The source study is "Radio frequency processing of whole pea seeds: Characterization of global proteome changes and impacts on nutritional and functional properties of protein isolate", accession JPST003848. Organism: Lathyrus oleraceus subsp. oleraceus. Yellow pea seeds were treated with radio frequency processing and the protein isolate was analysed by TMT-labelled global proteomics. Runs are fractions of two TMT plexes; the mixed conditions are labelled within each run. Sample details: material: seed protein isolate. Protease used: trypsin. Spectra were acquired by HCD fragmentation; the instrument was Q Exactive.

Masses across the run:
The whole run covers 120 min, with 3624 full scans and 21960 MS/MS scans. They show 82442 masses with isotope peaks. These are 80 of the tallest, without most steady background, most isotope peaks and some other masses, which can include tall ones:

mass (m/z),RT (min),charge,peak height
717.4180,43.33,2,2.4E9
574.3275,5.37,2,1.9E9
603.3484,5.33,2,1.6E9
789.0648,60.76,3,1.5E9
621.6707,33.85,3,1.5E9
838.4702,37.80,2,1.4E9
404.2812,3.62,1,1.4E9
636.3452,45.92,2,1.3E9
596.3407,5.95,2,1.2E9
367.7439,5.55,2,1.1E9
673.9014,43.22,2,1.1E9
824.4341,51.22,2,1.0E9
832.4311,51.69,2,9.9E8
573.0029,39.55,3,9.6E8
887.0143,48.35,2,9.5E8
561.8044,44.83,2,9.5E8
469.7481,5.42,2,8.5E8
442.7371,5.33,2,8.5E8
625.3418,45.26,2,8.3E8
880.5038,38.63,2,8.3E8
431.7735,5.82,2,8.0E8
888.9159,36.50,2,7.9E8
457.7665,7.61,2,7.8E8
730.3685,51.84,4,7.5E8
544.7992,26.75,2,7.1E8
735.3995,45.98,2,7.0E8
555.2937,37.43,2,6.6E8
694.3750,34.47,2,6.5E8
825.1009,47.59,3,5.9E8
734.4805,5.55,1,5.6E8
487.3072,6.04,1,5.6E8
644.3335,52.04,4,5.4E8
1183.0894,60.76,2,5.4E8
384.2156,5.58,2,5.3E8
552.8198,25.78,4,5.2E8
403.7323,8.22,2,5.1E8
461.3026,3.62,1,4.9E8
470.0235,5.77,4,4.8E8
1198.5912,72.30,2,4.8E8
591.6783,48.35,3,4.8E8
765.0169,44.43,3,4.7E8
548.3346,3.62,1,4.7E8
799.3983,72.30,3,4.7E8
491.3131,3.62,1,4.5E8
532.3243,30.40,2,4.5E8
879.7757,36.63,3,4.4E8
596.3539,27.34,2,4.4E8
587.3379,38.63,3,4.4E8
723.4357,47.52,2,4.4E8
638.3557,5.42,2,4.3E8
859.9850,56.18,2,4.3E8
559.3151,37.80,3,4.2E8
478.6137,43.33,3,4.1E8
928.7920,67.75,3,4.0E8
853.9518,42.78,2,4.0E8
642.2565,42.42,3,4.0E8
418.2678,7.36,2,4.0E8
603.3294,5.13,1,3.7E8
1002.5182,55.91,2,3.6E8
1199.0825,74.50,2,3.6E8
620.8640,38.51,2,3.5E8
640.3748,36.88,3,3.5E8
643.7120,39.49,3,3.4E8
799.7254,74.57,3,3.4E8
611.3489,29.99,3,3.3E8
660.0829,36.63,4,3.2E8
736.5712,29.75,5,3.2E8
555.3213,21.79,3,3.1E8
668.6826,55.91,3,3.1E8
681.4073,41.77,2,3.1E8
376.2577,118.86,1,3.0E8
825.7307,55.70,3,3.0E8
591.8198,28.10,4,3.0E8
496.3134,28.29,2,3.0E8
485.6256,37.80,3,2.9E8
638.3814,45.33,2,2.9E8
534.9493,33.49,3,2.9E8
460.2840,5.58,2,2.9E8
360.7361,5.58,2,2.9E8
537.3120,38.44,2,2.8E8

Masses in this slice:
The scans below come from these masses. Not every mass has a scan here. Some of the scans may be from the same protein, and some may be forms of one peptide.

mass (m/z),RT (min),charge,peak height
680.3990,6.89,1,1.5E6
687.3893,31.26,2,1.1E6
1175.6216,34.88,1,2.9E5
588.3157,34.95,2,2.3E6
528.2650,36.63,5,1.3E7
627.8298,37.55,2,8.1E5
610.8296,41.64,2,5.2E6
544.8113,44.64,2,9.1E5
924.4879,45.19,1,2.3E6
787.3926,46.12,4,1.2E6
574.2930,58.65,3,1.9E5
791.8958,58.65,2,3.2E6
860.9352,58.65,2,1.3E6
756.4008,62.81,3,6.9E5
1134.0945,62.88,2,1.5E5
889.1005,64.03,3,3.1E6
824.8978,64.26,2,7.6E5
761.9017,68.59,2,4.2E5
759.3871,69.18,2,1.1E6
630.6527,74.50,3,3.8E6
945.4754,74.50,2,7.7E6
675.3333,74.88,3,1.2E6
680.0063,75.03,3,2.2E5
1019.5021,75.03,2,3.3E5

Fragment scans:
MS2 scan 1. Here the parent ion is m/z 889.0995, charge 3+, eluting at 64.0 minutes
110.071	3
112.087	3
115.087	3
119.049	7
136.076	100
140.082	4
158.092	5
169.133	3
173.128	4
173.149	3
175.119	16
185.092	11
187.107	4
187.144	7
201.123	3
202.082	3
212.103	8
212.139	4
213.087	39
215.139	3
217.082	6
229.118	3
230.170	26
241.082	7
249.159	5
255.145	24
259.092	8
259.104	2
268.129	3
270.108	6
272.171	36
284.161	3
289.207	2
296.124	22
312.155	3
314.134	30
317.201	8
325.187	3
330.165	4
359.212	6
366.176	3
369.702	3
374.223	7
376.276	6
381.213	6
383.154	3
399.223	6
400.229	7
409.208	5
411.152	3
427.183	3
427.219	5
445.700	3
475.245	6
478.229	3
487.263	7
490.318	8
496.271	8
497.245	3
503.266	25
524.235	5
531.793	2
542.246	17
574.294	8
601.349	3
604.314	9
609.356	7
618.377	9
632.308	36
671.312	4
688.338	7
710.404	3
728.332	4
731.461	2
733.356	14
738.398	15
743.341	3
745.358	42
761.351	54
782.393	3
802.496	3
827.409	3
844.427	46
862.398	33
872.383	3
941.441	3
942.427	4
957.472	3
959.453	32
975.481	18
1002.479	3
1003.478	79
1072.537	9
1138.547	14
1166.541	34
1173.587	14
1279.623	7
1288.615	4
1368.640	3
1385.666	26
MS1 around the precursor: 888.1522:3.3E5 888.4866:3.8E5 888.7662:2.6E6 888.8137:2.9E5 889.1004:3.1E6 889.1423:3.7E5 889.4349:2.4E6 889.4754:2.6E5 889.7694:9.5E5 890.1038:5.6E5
Peak assignments:
- 175.119: y1 +R
- 272.171: y2 +P
- 400.229: y3 +Q
- 487.263: y4 +S
- 574.294: y5 +S
- 688.338: y6 +N
- 745.358: y7 +G
- 844.427: y8 +V
- 959.453: y9 +D
- 1072.537: y10 +I
- 1173.587: y11 +T
- 1288.615: y12 +D
- 1385.666: y13 +P
- 317.201: b1 +(+229.16)-S
- 374.223: b2 +G
- 503.266: b3 +E
- 632.308: b4 +E
- 761.351: b5 +E
- 1003.478: b7 +EL
- 1166.541: b8 +Y
- 1279.623: b9 +L
- 158.092: y1-NH3
- 255.145: y2-NH3
- 671.312: y6-NH3
- 728.332: y7-NH3
- 941.441: y9-H2O
- 942.427: y9-NH3
- 1368.640: y13-NH3
- 743.341: b5-H2O
- 872.383: b6-H2O
- 289.207: a1
- 604.314: a4
- 733.356: a5
- 975.481: a7
- 1138.547: a8
- 185.092: internal-PD-CO
- 187.144: internal-TI-CO
- 201.123: internal-ID-CO
- 202.082: internal-NS
- 213.087: internal-PD
- 215.139: internal-TI
- 217.082: internal-DT
- 229.118: internal-ID
- 241.082: internal-EE-H2O
- 259.092: internal-EE
- 259.104: internal-GNS
- 296.124: internal-PDT-H2O
- 312.155: internal-DTI-H2O
- 314.134: internal-PDT
- 330.165: internal-DTI
- 427.219: internal-LPDT
- 542.246: internal-PDTID
- 112.087: imm(R-NH3)
- 136.076: imm(Y)
- 230.170: whole tag
Sequences that fit:
1. (+229.16)-SGEEEELYLPDTIDVGNSSQPR selected as M+1	very strong, 99%
Protein: Ras-related protein Rab7 (P31022)

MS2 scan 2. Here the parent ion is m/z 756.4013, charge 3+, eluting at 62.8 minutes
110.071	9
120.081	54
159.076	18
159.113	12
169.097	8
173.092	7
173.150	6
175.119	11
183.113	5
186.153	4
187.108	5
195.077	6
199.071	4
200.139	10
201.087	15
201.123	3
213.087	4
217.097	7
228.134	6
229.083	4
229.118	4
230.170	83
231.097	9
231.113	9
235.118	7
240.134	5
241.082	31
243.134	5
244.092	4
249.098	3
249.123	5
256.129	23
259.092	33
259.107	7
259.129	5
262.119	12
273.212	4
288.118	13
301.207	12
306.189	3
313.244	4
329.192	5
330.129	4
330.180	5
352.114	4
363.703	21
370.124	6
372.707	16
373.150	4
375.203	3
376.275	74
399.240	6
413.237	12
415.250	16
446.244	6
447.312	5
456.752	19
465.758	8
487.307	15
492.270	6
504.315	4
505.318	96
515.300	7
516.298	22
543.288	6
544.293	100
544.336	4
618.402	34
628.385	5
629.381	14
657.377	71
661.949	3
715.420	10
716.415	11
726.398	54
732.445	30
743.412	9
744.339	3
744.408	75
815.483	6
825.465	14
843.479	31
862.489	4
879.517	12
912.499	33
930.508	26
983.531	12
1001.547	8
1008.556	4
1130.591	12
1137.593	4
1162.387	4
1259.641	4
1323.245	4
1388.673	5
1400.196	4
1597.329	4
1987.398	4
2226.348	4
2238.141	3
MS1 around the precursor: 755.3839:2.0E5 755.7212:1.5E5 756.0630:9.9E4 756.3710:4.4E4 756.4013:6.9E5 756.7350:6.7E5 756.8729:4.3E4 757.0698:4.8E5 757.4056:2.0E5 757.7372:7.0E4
Peak assignments:
- 376.275: y1 +K(+229.16)
- 505.318: y2 +E
- 618.402: y3 +I
- 732.445: y4 +N
- 879.517: y5 +F
- 1008.556: y6 +E
- 1137.593: y7 +E
- 301.207: b1 +(+229.16)-A
- 415.250: b2 +N
- 544.293: b3 +E
- 657.377: b4 +I
- 744.408: b5 +S
- 843.479: b6 +V
- 930.508: b7 +S
- 1001.547: b8 +A
- 1130.591: b9 +E
- 1259.641: b10 +E
- 1388.673: b11 +E
- 487.307: y2-H2O
- 715.420: y4-NH3
- 862.489: y5-NH3
- 726.398: b5-H2O
- 825.465: b6-H2O
- 912.499: b7-H2O
- 983.531: b8-H2O
- 273.212: a1
- 516.298: a3
- 629.381: a4
- 716.415: a5
- 815.483: a6
- 159.076: internal-SA
- 159.113: internal-SV-CO
- 169.097: internal-SV-H2O
- 173.092: internal-AE-CO
- 183.113: internal-IS-H2O
- 187.108: internal-SV
- 200.139: internal-NI-CO
- 201.087: internal-AE
- 201.123: internal-IS
- 228.134: internal-NI
- 231.097: internal-EE-CO
- 241.082: internal-EE-H2O
- 243.134: internal-EI
- 244.092: internal-NE
- 259.092: internal-EE
- 262.119: internal-FN
- 288.118: internal-SAE
- 330.129: internal-AEE
- 375.203: internal-FNI
- 120.081: imm(F)
- 230.170: whole tag
Sequences that fit:
1. (+229.16)-ANEISVSAEEEFNIEK(+229.16)	very strong, 99%
Protein: V-type proton ATPase subunit E1 (KIW84_025396, A0A9D5B8X4)

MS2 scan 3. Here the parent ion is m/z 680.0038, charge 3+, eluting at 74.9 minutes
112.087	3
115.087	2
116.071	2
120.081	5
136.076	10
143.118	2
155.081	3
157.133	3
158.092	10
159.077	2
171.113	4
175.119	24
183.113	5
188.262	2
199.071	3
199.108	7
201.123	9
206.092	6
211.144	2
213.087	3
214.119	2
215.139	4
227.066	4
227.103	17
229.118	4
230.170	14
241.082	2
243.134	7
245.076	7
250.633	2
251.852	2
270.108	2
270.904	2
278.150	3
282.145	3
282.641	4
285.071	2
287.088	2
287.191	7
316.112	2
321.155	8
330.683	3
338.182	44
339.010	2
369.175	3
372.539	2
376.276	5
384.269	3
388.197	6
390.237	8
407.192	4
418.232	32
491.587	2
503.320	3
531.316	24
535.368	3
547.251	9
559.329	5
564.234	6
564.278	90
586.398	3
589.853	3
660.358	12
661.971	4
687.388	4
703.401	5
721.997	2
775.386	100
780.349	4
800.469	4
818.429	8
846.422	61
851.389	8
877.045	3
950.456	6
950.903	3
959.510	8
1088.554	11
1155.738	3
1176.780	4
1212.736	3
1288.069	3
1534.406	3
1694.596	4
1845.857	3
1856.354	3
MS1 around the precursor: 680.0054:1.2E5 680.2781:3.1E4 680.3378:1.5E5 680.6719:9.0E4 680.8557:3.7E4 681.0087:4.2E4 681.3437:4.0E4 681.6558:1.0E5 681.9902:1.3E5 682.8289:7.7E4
Peak assignments:
- 175.119: y1 +R
- 338.182: y2 +Y
- 564.278: y4 +PE
- 282.641: y4^2
- 780.349: y6 +TD
- 851.389: y7 +A
- 950.456: y8 +V
- 287.191: b1 +(+229.16)-G
- 418.232: b2 +M
- 531.316: b3 +I
- 660.358: b4 +E
- 775.386: b5 +D
- 846.422: b6 +A
- 959.510: b7 +I
- 1088.554: b8 +E
- 158.092: y1-NH3
- 321.155: y2-NH3
- 547.251: y4-NH3
- 390.237: a2
- 503.320: a3
- 818.429: a6
- 143.118: internal-VA-CO
- 171.113: internal-VA
- 199.108: internal-PE-CO
- 201.123: internal-EV-CO
- 213.087: internal-DP
- 215.139: internal-IE-CO
- 227.066: internal-ED-H2O
- 227.103: internal-PE
- 229.118: internal-EV
- 243.134: internal-IE
- 245.076: internal-ED
- 316.112: internal-EDA
- 112.087: imm(R-NH3)
- 136.076: imm(Y)
- 230.170: whole tag
Sequences that fit:
1. (+229.16)-GMIEDAIEVATDPEYR	very strong, 99%
Protein: Coatomer subunit beta' (KIW84_077122, A0A9D5A0B0)

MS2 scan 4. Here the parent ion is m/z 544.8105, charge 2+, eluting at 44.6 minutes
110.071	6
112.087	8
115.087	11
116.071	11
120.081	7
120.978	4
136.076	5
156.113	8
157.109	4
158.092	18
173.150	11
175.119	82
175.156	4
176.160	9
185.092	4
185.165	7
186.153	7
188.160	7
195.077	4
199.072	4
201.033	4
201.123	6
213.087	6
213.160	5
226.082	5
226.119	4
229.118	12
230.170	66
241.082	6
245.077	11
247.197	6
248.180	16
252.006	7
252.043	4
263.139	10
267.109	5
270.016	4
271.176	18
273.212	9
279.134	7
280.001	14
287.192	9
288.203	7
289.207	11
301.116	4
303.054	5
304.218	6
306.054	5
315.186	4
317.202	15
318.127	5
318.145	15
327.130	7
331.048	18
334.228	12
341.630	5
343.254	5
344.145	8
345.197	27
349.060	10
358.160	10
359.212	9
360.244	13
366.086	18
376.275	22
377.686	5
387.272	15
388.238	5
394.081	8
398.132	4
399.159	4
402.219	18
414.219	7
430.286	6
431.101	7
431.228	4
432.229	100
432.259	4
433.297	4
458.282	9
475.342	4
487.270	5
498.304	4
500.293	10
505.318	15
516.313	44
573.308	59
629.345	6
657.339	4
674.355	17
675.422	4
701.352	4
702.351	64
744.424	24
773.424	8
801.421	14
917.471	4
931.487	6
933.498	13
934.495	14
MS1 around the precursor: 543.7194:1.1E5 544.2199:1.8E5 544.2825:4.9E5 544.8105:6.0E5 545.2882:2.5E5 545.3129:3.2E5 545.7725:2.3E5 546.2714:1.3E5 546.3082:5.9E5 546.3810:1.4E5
Peak assignments:
- 175.119: y1 +R
- 288.203: y2 +I
- 387.272: y3 +V
- 516.313: y4 +E
- 744.424: y6 +ID
- 345.197: b1 +(+229.16)-D
- 458.282: b2 +I
- 573.308: b3 +D
- 702.351: b4 +E
- 801.421: b5 +V
- 157.109: y1-H2O
- 158.092: y1-NH3
- 271.176: y2-NH3
- 498.304: y4-H2O
- 317.202: a1
- 430.286: a2
- 674.355: a4
- 773.424: a5
- 344.145: internal-DEV
- 358.160: internal-IDE
- 112.087: imm(R-NH3)
- 230.170: whole tag
Sequences that fit:
1. (+229.16)-DIDEVIR	very strong, 98%
Protein: aldehyde dehydrogenase (NAD(+)) (KIW84_041810, A0A9D4XAY2)

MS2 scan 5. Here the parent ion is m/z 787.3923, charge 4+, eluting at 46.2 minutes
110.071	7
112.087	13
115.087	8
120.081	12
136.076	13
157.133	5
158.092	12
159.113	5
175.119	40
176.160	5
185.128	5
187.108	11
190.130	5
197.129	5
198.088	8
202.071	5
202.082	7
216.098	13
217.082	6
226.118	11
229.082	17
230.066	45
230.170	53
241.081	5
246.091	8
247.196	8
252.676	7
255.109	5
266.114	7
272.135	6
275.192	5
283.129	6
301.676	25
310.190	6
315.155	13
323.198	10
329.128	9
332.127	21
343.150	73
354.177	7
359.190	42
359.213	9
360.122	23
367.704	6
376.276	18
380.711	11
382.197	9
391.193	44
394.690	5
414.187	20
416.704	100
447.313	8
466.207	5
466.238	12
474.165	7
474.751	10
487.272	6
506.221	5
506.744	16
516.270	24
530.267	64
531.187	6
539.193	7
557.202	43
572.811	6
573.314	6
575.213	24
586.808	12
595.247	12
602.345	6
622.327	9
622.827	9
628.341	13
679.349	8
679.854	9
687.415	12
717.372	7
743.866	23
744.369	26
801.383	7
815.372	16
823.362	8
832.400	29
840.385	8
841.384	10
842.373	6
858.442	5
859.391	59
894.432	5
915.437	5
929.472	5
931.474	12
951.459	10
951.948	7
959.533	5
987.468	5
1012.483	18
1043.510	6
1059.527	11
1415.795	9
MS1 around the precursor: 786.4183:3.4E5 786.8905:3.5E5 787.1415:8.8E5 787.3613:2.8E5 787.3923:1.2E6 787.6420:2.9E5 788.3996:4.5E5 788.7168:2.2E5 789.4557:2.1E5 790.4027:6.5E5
Peak assignments:
- 175.119: y1 +R
- 391.193: y3 +SE
- 506.221: y4 +D
- 859.391: y7 +PQQ
- 743.866: y13^2
- 801.383: y14^2 +D
- 894.432: y16^2 +SV
- 1043.510: y19^2 +LAN
- 602.345: b3 +(+229.16)-RTD
- 301.676: b3^2
- 717.372: b4 +D
- 359.190: b4^2
- 832.400: b5 +D
- 416.704: b5^2
- 931.474: b6 +V
- 466.238: b6^2
- 1059.527: b7 +Q
- 530.267: b7^2
- 586.808: b8^2 +L
- 622.327: b9^2 +A
- 679.349: b10^2 +N
- 158.092: y1-NH3
- 841.384: y7-H2O
- 815.372: b5-NH3
- 354.177: internal-PQQ
- 112.087: imm(R-NH3)
- 230.170: whole tag
- 622.827: b9^2 M+1
- 679.854: b10^2 M+1
- 744.369: y13^2 M+1
Sequences that fit:
1. (+229.16)-RTDDDVQLANSVDVGSLRDPQQDSER selected as M+2	very strong, 99%
Protein: quinol--cytochrome-c reductase (KIW84_033120, A0A9D4XW23)

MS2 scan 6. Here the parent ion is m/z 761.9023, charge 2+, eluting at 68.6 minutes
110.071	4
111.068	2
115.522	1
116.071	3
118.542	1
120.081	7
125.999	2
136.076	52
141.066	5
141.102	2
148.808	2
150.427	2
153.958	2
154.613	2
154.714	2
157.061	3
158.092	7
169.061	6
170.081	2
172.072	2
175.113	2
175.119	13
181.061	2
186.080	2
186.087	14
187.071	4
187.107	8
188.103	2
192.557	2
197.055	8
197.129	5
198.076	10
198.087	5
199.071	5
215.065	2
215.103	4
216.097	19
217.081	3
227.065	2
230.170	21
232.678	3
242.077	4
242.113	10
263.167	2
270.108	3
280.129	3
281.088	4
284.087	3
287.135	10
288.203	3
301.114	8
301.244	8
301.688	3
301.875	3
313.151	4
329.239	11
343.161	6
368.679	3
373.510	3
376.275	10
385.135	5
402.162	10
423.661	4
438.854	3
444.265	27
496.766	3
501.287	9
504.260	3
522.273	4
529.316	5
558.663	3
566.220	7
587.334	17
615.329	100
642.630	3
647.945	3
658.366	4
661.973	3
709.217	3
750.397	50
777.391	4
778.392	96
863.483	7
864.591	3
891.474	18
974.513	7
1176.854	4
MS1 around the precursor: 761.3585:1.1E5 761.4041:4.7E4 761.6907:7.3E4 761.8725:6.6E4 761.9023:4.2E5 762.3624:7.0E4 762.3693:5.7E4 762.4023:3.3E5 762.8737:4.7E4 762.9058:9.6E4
Peak assignments:
- 329.239: b1 +(+229.16)-V
- 444.265: b2 +D
- 501.287: b3 +G
- 615.329: b4 +N
- 778.392: b5 +Y
- 891.474: b6 +I
- 974.513: b7-H2O
- 301.244: a1
- 587.334: a4
- 750.397: a5
- 863.483: a6
- 158.092: internal-NA-CO
- 172.072: internal-GN
- 186.087: internal-NA
- 187.071: internal-AD
- 187.107: internal-DV-CO
- 188.103: internal-TN-CO
- 198.087: internal-TN-H2O
- 215.103: internal-DV
- 216.097: internal-TN
- 287.135: internal-TNA
- 301.114: internal-NAD
- 402.162: internal-TNAD
- 136.076: imm(Y)
- 230.170: whole tag
Sequences that fit:
1. (+229.16)-VDGNYITNADVI	weak, 45%
Protein: a variant or close relative of Short-chain alcohol dehydrogenase (KIW84_012208, A0A9D5GWD5), if the peptide is right

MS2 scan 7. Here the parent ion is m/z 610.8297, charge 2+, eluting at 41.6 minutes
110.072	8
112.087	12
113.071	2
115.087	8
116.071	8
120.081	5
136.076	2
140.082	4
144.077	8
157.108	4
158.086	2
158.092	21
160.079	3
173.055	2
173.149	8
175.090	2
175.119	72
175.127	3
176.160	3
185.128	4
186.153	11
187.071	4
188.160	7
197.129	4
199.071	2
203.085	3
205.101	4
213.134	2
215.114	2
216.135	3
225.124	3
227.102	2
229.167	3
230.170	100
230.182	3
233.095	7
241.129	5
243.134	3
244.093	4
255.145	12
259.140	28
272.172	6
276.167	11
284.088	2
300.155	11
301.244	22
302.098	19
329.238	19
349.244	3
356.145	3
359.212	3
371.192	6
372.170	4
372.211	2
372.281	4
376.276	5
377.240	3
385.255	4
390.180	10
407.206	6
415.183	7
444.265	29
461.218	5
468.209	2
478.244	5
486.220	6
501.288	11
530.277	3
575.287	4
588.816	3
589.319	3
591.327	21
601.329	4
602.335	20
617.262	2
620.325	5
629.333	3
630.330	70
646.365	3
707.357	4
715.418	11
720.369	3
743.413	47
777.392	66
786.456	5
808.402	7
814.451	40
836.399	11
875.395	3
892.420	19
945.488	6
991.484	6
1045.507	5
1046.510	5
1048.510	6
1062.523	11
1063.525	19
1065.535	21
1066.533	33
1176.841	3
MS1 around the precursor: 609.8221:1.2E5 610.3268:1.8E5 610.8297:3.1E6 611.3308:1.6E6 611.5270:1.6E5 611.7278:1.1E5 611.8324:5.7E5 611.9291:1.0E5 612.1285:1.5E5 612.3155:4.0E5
Peak assignments:
- 175.119: y1 +R
- 276.167: y2 +T
- 407.206: y3 +M
- 478.244: y4 +A
- 591.327: y5 +L
- 720.369: y6 +E
- 777.392: y7 +G
- 892.420: y8 +D
- 329.238: b1 +(+229.16)-V
- 444.265: b2 +D
- 501.288: b3 +G
- 630.330: b4 +E
- 743.413: b5 +L
- 814.451: b6 +A
- 945.488: b7 +M
- 157.108: y1-H2O
- 158.092: y1-NH3
- 259.140: y2-NH3
- 390.180: y3-NH3
- 461.218: y4-NH3
- 875.395: y8-NH3
- 301.244: a1
- 602.335: a4
- 715.418: a5
- 786.456: a6
- 173.055: internal-DG
- 175.090: internal-AM-CO
- 185.128: internal-LA
- 187.071: internal-GE
- 203.085: internal-AM
- 205.101: internal-MT-CO
- 225.124: internal-EL-H2O
- 233.095: internal-MT
- 243.134: internal-EL
- 284.088: internal-DGE-H2O
- 300.155: internal-GEL
- 302.098: internal-DGE
- 371.192: internal-GELA
- 415.183: internal-DGEL
- 112.087: imm(R-NH3)
- 230.170: whole tag
Sequences that fit:
1. (+229.16)-VDGELAMTR	very strong, 99%
Protein: protein-serine/threonine phosphatase (KIW84_072364, A0A9D4ZU94)

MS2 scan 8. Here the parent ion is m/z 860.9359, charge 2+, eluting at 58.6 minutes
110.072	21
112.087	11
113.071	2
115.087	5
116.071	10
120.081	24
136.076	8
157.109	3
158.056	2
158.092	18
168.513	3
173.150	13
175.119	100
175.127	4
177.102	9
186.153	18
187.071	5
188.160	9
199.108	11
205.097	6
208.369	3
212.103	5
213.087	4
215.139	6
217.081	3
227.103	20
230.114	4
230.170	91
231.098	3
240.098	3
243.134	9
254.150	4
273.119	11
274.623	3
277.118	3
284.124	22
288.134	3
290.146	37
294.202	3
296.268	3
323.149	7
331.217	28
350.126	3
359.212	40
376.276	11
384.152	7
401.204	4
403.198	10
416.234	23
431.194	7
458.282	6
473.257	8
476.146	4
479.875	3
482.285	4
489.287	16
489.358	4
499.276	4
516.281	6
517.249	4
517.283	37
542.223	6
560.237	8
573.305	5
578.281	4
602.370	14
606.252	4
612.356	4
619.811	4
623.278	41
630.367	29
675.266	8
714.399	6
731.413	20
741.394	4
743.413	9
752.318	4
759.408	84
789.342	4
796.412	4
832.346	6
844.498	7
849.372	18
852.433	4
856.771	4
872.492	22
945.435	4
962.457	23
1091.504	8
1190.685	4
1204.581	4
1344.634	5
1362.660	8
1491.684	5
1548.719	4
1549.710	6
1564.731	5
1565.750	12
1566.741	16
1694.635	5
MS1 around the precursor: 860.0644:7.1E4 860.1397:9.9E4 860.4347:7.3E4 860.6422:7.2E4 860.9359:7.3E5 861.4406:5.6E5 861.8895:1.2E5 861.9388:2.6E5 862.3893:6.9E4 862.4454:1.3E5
Peak assignments:
- 175.119: y1 +R
- 290.146: y2 +D
- 623.278: y5 +GFE
- 752.318: y6 +E
- 849.372: y7 +P
- 962.457: y8 +L
- 1091.504: y9 +E
- 1204.581: y10 +L
- 1362.660: y12 +GT
- 359.212: b1 +(+229.16)-E
- 416.234: b2 +G
- 517.283: b3 +T
- 630.367: b4 +L
- 759.408: b5 +E
- 872.492: b6 +L
- 157.109: y1-H2O
- 158.092: y1-NH3
- 273.119: y2-NH3
- 606.252: y5-NH3
- 832.346: y7-NH3
- 945.435: y8-NH3
- 1344.634: y12-H2O
- 499.276: b3-H2O
- 612.356: b4-H2O
- 741.394: b5-H2O
- 331.217: a1
- 489.287: a3
- 602.370: a4
- 731.413: a5
- 844.498: a6
- 177.102: internal-GF-CO
- 187.071: internal-EG
- 199.108: internal-PE-CO
- 205.097: internal-GF
- 215.139: internal-TL
- 227.103: internal-PE
- 243.134: internal-LE
- 277.118: internal-FE
- 284.124: internal-PEG
- 401.204: internal-GTLE
- 431.194: internal-PEGF
- 560.237: internal-PEGFE
- 675.266: internal-PEGFED
- 112.087: imm(R-NH3)
- 120.081: imm(F)
- 230.170: whole tag
Sequences that fit:
1. (+229.16)-EGTLELPEGFEDR	very strong, 99%
Protein: Soyasaponin III rhamnosyltransferase (KIW84_015765, A0A9D5H1C9)

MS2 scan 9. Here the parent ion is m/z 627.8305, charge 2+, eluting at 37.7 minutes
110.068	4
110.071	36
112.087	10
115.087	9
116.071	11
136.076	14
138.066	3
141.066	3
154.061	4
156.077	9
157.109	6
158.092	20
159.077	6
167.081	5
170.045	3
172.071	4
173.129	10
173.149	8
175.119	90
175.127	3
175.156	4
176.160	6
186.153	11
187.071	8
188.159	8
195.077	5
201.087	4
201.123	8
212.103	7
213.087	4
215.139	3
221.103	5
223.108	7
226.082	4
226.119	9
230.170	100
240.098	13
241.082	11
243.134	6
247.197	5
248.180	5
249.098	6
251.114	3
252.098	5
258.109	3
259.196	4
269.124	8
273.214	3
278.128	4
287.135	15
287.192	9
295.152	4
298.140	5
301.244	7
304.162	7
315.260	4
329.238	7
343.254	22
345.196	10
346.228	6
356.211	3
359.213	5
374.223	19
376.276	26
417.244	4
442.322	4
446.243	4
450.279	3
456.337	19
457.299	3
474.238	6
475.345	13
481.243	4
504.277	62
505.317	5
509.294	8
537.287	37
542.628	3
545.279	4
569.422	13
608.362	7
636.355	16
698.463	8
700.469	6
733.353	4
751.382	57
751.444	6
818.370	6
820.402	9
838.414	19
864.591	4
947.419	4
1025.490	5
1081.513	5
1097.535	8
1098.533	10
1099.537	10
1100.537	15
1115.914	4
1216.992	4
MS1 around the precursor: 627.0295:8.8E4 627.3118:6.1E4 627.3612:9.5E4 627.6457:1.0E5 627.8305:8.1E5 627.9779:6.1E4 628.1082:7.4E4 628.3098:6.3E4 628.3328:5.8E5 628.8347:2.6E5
Peak assignments:
- 175.119: y1 +R
- 304.162: y2 +E
- 417.244: y3 +L
- 504.277: y4 +S
- 287.192: b1 +(+229.16)-G
- 374.223: b2 +S
- 537.287: b3 +Y
- 636.355: b4 +V
- 751.382: b5 +D
- 838.414: b6 +S
- 157.109: y1-H2O
- 158.092: y1-NH3
- 287.135: y2-NH3
- 356.211: b2-H2O
- 820.402: b6-H2O
- 259.196: a1
- 346.228: a2
- 509.294: a3
- 608.362: a4
- 112.087: imm(R-NH3)
- 136.076: imm(Y)
- 230.170: whole tag
Sequences that fit:
1. (+229.16)-GSYVDSLER	very strong, 98%
Protein: protein-serine/threonine phosphatase (KIW84_072364, A0A9D4ZU94)

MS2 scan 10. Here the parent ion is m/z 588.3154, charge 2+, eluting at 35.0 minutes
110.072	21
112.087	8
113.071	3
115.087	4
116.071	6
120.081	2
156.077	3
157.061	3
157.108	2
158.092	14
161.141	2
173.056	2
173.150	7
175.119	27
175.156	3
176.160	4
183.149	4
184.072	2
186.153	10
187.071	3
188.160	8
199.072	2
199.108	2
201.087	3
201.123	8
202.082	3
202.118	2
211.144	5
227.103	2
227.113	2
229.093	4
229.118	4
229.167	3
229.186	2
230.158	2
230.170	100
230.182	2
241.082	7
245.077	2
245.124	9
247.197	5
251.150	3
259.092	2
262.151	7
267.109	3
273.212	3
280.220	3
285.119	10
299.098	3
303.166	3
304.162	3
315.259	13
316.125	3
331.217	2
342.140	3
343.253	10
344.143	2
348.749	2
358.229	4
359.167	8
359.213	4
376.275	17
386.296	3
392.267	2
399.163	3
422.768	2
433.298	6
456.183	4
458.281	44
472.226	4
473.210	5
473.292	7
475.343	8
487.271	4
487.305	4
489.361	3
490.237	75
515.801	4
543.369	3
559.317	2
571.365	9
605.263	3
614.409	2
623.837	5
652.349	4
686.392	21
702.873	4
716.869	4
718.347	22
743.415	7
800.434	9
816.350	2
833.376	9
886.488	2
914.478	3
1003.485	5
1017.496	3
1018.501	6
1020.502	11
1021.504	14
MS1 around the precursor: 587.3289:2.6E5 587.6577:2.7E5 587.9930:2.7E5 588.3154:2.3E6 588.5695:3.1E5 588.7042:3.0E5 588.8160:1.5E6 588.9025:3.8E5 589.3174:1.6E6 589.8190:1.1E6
Peak assignments:
- 175.119: y1 +R
- 262.151: y2 +S
- 490.237: y5 +GGN
- 605.263: y6 +D
- 718.347: y7 +I
- 833.376: y8 +D
- 343.253: b1 +(+229.16)-I
- 458.281: b2 +D
- 571.365: b3 +I
- 686.392: b4 +D
- 743.415: b5 +G
- 800.434: b6 +G
- 914.478: b7 +N
- 157.108: y1-H2O
- 158.092: y1-NH3
- 245.124: y2-NH3
- 359.167: y3-NH3
- 472.226: y5-H2O
- 473.210: y5-NH3
- 816.350: y8-NH3
- 315.259: a1
- 543.369: a3
- 886.488: a7
- 173.056: internal-DG
- 184.072: internal-NS-H2O
- 201.123: internal-DI-CO
- 202.082: internal-NS
- 229.093: internal-GGN
- 229.118: internal-DI
- 316.125: internal-GGNS
- 344.143: internal-DID
- 112.087: imm(R-NH3)
- 230.170: whole tag
Sequences that fit:
1. (+229.16)-IDIDGGNSR	very strong, 99%
Protein: Ras-related protein Rab7 (P31022)

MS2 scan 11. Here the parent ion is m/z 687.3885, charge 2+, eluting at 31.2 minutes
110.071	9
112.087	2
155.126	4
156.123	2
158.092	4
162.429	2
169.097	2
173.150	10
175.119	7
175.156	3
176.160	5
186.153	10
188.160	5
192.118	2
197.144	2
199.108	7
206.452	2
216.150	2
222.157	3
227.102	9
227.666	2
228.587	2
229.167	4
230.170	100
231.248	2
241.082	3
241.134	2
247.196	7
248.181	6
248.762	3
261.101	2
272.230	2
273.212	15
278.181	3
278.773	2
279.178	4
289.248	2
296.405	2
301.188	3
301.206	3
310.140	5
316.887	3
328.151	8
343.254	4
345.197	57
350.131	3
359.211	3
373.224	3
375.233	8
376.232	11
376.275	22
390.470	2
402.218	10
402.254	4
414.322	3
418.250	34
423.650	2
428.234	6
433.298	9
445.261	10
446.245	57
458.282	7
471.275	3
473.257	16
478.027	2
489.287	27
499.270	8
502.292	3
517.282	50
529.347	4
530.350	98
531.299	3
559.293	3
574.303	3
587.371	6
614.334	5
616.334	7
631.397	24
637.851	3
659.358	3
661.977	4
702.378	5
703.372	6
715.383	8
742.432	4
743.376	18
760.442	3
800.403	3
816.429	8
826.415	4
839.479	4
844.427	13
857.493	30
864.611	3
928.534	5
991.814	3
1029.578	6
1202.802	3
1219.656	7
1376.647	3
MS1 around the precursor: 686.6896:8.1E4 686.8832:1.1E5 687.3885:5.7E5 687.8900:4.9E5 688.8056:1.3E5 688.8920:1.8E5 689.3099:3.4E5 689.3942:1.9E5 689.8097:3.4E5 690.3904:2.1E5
Peak assignments:
- 376.275: y1 +K(+229.16)
- 433.298: y2 +G
- 530.350: y3 +P
- 631.397: y4 +T
- 760.442: y5 +E
- 857.493: y6 +P
- 928.534: y7 +A
- 1029.578: y8 +T
- 345.197: b1 +(+229.16)-D
- 446.245: b2 +T
- 517.282: b3 +A
- 614.334: b4 +P
- 743.376: b5 +E
- 844.427: b6 +T
- 742.432: y5-H2O
- 839.479: y6-H2O
- 428.234: b2-H2O
- 499.270: b3-H2O
- 826.415: b6-H2O
- 418.250: a2
- 489.287: a3
- 715.383: a5
- 816.429: a6
- 169.097: internal-AP
- 199.108: internal-TP
- 227.102: internal-PE
- 310.140: internal-PET-H2O
- 328.151: internal-PET
- 230.170: whole tag
Sequences that fit:
1. (+229.16)-DTAPETPGK(+229.16)	very strong, 99%
Protein: H(+)-exporting diphosphatase (KIW84_041225, A0A9D4X9E0)

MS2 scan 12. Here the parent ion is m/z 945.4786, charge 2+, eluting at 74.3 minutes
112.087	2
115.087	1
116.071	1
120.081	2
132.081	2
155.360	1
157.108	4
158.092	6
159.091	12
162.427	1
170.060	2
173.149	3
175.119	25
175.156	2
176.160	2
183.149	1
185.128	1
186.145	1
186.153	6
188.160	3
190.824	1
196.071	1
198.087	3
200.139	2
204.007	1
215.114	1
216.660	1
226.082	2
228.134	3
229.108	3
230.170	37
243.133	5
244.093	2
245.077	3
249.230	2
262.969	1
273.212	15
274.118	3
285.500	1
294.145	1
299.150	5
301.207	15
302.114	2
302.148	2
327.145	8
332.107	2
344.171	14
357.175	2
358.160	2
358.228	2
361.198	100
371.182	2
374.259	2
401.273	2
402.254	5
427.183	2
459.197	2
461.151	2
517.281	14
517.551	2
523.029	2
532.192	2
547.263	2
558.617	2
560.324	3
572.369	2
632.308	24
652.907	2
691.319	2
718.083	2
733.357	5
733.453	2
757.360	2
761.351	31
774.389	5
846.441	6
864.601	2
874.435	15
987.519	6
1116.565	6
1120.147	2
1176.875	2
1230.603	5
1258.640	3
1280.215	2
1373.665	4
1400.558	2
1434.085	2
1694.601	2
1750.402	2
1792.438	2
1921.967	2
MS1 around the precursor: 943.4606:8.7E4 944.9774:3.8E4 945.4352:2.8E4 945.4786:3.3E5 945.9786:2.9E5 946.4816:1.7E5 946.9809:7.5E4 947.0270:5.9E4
Peak assignments:
- 175.119: y1 +R
- 361.198: y2 +W
- 547.263: y4 +AD
- 774.389: y6 +NI
- 1258.640: y10
- 1373.665: y11 +D
- 301.207: b1 +(+229.16)-A
- 402.254: b2 +T
- 517.281: b3 +D
- 632.308: b4 +D
- 761.351: b5 +E
- 874.435: b6 +I
- 987.519: b7 +L
- 1116.565: b8 +E
- 1230.603: b9 +N
- 157.108: y1-H2O
- 158.092: y1-NH3
- 344.171: y2-NH3
- 459.197: y3-NH3
- 757.360: y6-NH3
- 273.212: a1
- 374.259: a2
- 733.357: a5
- 846.441: a6
- 185.128: internal-IA
- 200.139: internal-NI-CO
- 226.082: internal-EN-H2O
- 228.134: internal-NI
- 243.133: internal-EI
- 244.093: internal-EN
- 245.077: internal-DE
- 274.118: internal-DW-CO
- 302.114: internal-DW
- 332.107: internal-TDD
- 357.175: internal-LEN
- 358.160: internal-DEI
- 461.151: internal-TDDE
- 112.087: imm(R-NH3)
- 159.091: imm(W)
- 230.170: whole tag
Sequences that fit:
1. (+229.16)-ATDDEILENIADWR	very strong, 99%
Protein: protein-serine/threonine phosphatase (KIW84_072364, A0A9D4ZU94)

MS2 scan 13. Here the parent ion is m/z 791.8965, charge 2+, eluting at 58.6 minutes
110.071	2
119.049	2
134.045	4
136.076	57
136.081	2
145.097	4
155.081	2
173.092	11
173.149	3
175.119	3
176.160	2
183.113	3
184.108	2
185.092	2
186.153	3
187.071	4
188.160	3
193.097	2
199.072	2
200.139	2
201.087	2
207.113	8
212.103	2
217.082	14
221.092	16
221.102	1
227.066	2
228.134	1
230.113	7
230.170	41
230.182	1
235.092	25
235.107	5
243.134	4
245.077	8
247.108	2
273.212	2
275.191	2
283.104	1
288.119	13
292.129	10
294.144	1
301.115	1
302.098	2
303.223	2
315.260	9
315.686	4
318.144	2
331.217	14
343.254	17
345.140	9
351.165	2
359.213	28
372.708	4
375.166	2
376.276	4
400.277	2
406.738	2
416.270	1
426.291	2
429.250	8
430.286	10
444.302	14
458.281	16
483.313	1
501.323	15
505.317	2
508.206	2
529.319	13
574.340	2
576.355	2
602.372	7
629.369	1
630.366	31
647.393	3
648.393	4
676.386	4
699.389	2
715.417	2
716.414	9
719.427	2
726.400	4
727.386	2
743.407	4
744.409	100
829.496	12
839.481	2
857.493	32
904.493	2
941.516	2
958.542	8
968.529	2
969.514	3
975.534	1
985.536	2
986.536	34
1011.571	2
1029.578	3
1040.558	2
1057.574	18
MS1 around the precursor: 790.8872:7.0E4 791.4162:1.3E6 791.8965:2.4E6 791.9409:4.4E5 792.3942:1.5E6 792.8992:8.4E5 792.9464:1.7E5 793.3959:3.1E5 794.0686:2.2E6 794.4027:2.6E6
Peak assignments:
- 134.045: y1 +D
- 235.092: y2 +T
- 343.254: b1 +(+229.16)-L
- 444.302: b2 +T
- 501.323: b3 +G
- 630.366: b4 +E
- 744.409: b5 +N
- 857.493: b6 +L
- 986.536: b7 +E
- 1057.574: b8 +A
- 217.082: y2-H2O
- 288.119: y3-H2O
- 345.140: y4-H2O
- 508.206: y5-H2O
- 426.291: b2-H2O
- 483.313: b3-H2O
- 726.400: b5-H2O
- 727.386: b5-NH3
- 839.481: b6-H2O
- 968.529: b7-H2O
- 969.514: b7-NH3
- 315.260: a1
- 602.372: a4
- 716.414: a5
- 829.496: a6
- 958.542: a7
- 1029.578: a8
- 145.097: internal-AT-CO
- 155.081: internal-AT-H2O
- 173.092: internal-AT
- 187.071: internal-GE
- 193.097: internal-YG-CO
- 200.139: internal-NL-CO
- 201.087: internal-EA
- 207.113: internal-AY-CO
- 212.103: internal-GAT-H2O
- 221.092: internal-YG
- 228.134: internal-NL
- 230.113: internal-GAT
- 235.107: internal-AY
- 243.134: internal-LE
- 283.104: internal-GEN-H2O
- 292.129: internal-AYG
- 301.115: internal-GEN
- 136.076: imm(Y)
- 230.170: whole tag
Sequences that fit:
1. (+229.16)-LTGENLEAYGATD	very strong, 99%
Protein: N-acetyltransferase domain-containing protein (KIW84_062917, A0A9D4W7K5)

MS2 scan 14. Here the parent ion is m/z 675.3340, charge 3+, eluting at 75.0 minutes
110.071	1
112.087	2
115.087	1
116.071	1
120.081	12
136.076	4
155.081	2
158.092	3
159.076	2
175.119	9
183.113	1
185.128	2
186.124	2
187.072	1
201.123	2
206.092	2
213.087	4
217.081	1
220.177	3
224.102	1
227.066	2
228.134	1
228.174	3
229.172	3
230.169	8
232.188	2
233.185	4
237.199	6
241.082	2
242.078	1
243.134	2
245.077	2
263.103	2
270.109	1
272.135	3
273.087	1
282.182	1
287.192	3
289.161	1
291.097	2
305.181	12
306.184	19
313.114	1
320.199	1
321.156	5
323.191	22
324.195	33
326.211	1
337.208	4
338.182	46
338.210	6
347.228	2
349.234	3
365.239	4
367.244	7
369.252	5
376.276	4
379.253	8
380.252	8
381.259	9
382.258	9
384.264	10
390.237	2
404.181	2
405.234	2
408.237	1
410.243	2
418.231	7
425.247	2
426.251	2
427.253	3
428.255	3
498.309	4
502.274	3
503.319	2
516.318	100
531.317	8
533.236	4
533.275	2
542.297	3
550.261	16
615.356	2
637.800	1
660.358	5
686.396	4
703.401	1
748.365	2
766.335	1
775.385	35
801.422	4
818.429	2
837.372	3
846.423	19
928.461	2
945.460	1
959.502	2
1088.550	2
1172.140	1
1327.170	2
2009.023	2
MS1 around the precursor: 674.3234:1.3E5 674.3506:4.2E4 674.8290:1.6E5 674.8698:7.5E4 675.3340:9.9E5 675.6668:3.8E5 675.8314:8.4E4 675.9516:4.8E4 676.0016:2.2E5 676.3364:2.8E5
Peak assignments:
- 175.119: y1 +R
- 338.182: y2 +Y
- 550.261: y4 +PD
- 766.335: y6 +TD
- 837.372: y7 +A
- 287.192: b1 +(+229.16)-G
- 418.231: b2 +M
- 531.317: b3 +I
- 660.358: b4 +E
- 775.385: b5 +D
- 846.423: b6 +A
- 959.502: b7 +L
- 1088.550: b8 +E
- 158.092: y1-NH3
- 321.156: y2-NH3
- 390.237: a2
- 503.319: a3
- 818.429: a6
- 112.087: imm(R-NH3)
- 136.076: imm(Y)
- 230.169: whole tag
Sequences that fit:
1. (+229.16)-GMIEDALEVATDPDYR	very strong, 99%
Protein: Coatomer subunit beta' (KIW84_058236, A0A9D4X3B1)

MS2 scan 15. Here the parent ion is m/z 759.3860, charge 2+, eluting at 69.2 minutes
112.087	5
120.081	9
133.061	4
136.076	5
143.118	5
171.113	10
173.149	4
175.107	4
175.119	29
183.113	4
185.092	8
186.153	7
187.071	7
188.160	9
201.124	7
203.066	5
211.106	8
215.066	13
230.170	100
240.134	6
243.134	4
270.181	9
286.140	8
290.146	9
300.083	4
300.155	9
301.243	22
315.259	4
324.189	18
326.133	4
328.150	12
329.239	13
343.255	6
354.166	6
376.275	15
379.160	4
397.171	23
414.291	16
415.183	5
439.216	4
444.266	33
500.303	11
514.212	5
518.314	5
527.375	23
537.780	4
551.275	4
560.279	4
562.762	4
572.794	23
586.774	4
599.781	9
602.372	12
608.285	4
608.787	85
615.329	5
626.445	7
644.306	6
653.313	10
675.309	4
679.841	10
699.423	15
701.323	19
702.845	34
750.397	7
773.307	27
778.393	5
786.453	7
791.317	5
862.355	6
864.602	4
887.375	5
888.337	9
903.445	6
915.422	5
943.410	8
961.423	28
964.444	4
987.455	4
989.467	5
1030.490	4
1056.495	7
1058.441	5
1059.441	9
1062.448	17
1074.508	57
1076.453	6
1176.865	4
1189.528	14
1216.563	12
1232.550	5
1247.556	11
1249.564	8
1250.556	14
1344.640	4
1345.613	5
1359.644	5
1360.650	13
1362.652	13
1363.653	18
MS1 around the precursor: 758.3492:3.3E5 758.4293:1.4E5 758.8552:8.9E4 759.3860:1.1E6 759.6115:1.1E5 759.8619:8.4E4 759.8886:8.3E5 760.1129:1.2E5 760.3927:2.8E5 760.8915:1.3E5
Peak assignments:
- 439.216: y4
- 903.445: y8
- 1074.508: y10 +GN
- 1189.528: y11 +D
- 329.239: b1 +(+229.16)-V
- 444.266: b2 +D
- 615.329: b4 +GN
- 778.393: b5 +Y
- 1216.563: b9
- 1056.495: y10-H2O
- 301.243: a1
- 750.397: a5
- 136.076: imm(Y)
- 230.170: whole tag
Sequences that fit:
1. (+229.16)-VDGNYITSDAVI, carrying a sodium ion in place of a proton (+21.982 Da) at an undetermined site	strong, 90%
Protein: Short-chain alcohol dehydrogenase (KIW84_012208, A0A9D5GWD5)

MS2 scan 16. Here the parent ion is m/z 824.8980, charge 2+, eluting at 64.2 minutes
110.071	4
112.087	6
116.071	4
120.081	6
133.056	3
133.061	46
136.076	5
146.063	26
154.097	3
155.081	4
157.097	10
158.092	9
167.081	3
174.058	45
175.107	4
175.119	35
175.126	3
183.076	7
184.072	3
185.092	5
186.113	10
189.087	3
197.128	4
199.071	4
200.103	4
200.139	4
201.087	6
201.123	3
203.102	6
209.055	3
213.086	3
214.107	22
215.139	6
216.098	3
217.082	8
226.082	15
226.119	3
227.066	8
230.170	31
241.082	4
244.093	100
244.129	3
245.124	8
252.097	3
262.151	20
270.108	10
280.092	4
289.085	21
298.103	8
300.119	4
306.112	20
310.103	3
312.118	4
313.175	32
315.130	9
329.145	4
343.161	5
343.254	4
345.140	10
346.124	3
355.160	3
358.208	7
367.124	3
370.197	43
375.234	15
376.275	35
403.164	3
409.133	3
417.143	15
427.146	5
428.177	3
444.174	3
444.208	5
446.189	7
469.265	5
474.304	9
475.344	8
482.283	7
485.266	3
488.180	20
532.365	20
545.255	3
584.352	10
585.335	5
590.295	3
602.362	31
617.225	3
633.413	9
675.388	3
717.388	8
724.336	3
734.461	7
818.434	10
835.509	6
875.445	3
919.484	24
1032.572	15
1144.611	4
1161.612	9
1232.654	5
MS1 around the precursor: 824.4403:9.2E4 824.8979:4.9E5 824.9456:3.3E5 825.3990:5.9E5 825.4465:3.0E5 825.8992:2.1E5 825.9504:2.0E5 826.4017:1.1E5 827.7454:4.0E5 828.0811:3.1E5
Peak assignments:
- 175.119: y1 +R
- 262.151: y2 +S
- 375.234: y3 +L
- 474.304: y4 +V
- 602.362: y5 +Q
- 717.388: y6 +D
- 818.434: y7 +T
- 919.484: y8 +T
- 1032.572: y9 +L
- 1161.612: y10 +E
- 1232.654: y11 +A
- 174.058: b1 +(+42.01)-M
- 289.085: b2 +D
- 417.143: b3 +Q
- 488.180: b4 +A
- 617.225: b5 +E
- 158.092: y1-NH3
- 245.124: y2-NH3
- 358.208: y3-NH3
- 584.352: y5-H2O
- 585.335: y5-NH3
- 146.063: a1
- 315.130: internal-DQA
- 329.145: internal-QAE
- 343.161: internal-DQV
- 345.140: internal-TDQ
- 444.174: internal-DQAE
- 444.208: internal-TDQV
- 446.189: internal-TTDQ
- 112.087: imm(R-NH3)
Sequences that fit:
1. (+42.01)-MDQAELTTDQVLSR	very strong, 99%
Protein: V-type proton ATPase subunit H (KIW84_042760, A0A9D5AQX7)

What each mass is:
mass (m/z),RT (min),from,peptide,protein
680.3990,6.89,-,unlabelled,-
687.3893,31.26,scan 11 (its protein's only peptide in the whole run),(+229.16)-DTAPETPGK(+229.16),H(+)-exporting diphosphatase (A0A9D4X9E0) (rests on one peptide)
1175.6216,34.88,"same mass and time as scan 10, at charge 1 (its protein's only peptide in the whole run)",(+229.16)-IDIDGGNSR,Ras-related protein Rab7 (P31022) (rests on one peptide)
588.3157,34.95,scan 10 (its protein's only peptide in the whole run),(+229.16)-IDIDGGNSR,Ras-related protein Rab7 (P31022) (rests on one peptide)
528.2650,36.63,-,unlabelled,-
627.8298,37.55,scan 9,(+229.16)-GSYVDSLER,protein-serine/threonine phosphatase (A0A9D4ZU94)
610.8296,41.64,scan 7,(+229.16)-VDGELAMTR,protein-serine/threonine phosphatase (A0A9D4ZU94)
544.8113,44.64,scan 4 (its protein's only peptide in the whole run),(+229.16)-DIDEVIR,aldehyde dehydrogenase (NAD(+)) (A0A9D4XAY2) (rests on one peptide)
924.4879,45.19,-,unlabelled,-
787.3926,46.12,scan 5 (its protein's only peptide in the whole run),(+229.16)-RTDDDVQLANSVDVGSLRDPQQDSER selected as M+2,quinol--cytochrome-c reductase (A0A9D4XW23) (rests on one peptide)
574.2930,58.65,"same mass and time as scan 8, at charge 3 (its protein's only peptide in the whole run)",(+229.16)-EGTLELPEGFEDR,Soyasaponin III rhamnosyltransferase (A0A9D5H1C9) (rests on one peptide)
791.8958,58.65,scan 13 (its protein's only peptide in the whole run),(+229.16)-LTGENLEAYGATD,N-acetyltransferase domain-containing protein (A0A9D4W7K5) (rests on one peptide)
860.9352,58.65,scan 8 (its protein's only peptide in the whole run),(+229.16)-EGTLELPEGFEDR,Soyasaponin III rhamnosyltransferase (A0A9D5H1C9) (rests on one peptide)
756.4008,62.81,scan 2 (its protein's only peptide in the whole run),(+229.16)-ANEISVSAEEEFNIEK(+229.16),V-type proton ATPase subunit E1 (A0A9D5B8X4) (rests on one peptide)
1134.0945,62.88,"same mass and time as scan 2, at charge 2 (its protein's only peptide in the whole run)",(+229.16)-ANEISVSAEEEFNIEK(+229.16),V-type proton ATPase subunit E1 (A0A9D5B8X4) (rests on one peptide)
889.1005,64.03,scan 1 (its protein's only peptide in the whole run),(+229.16)-SGEEEELYLPDTIDVGNSSQPR selected as M+1,Ras-related protein Rab7 (P31022) (rests on one peptide)
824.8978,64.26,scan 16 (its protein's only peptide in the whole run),(+42.01)-MDQAELTTDQVLSR,V-type proton ATPase subunit H (A0A9D5AQX7) (rests on one peptide)
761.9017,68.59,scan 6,(+229.16)-VDGNYITNADVI (only a guess),"a variant or close relative of Short-chain alcohol dehydrogenase (A0A9D5GWD5), if the peptide is right"
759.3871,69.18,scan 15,"(+229.16)-VDGNYITSDAVI plus a sodium ion in place of a proton (+21.982 Da), site not determined",Short-chain alcohol dehydrogenase (A0A9D5GWD5)
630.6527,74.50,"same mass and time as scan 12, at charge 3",(+229.16)-ATDDEILENIADWR,protein-serine/threonine phosphatase (A0A9D4ZU94)
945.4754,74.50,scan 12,(+229.16)-ATDDEILENIADWR,protein-serine/threonine phosphatase (A0A9D4ZU94)
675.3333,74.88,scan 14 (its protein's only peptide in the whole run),(+229.16)-GMIEDALEVATDPDYR,Coatomer subunit beta' (A0A9D4X3B1) (rests on one peptide)
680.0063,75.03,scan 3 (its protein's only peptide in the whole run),(+229.16)-GMIEDAIEVATDPEYR,Coatomer subunit beta' (A0A9D5A0B0) (rests on one peptide)
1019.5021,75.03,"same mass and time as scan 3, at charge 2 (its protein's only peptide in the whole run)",(+229.16)-GMIEDAIEVATDPEYR,Coatomer subunit beta' (A0A9D5A0B0) (rests on one peptide)

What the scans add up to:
- Scans 1 and 10: 2 peptides of Ras-related protein Rab7 (P31022). These scans cover residues 127-135 and 179-200 of its 206 residues.
- Scans 7, 9 and 12: 3 peptides of protein-serine/threonine phosphatase (KIW84_072364, A0A9D4ZU94). These scans cover residues 32-40, 150-163 and 230-238 of its 320 residues.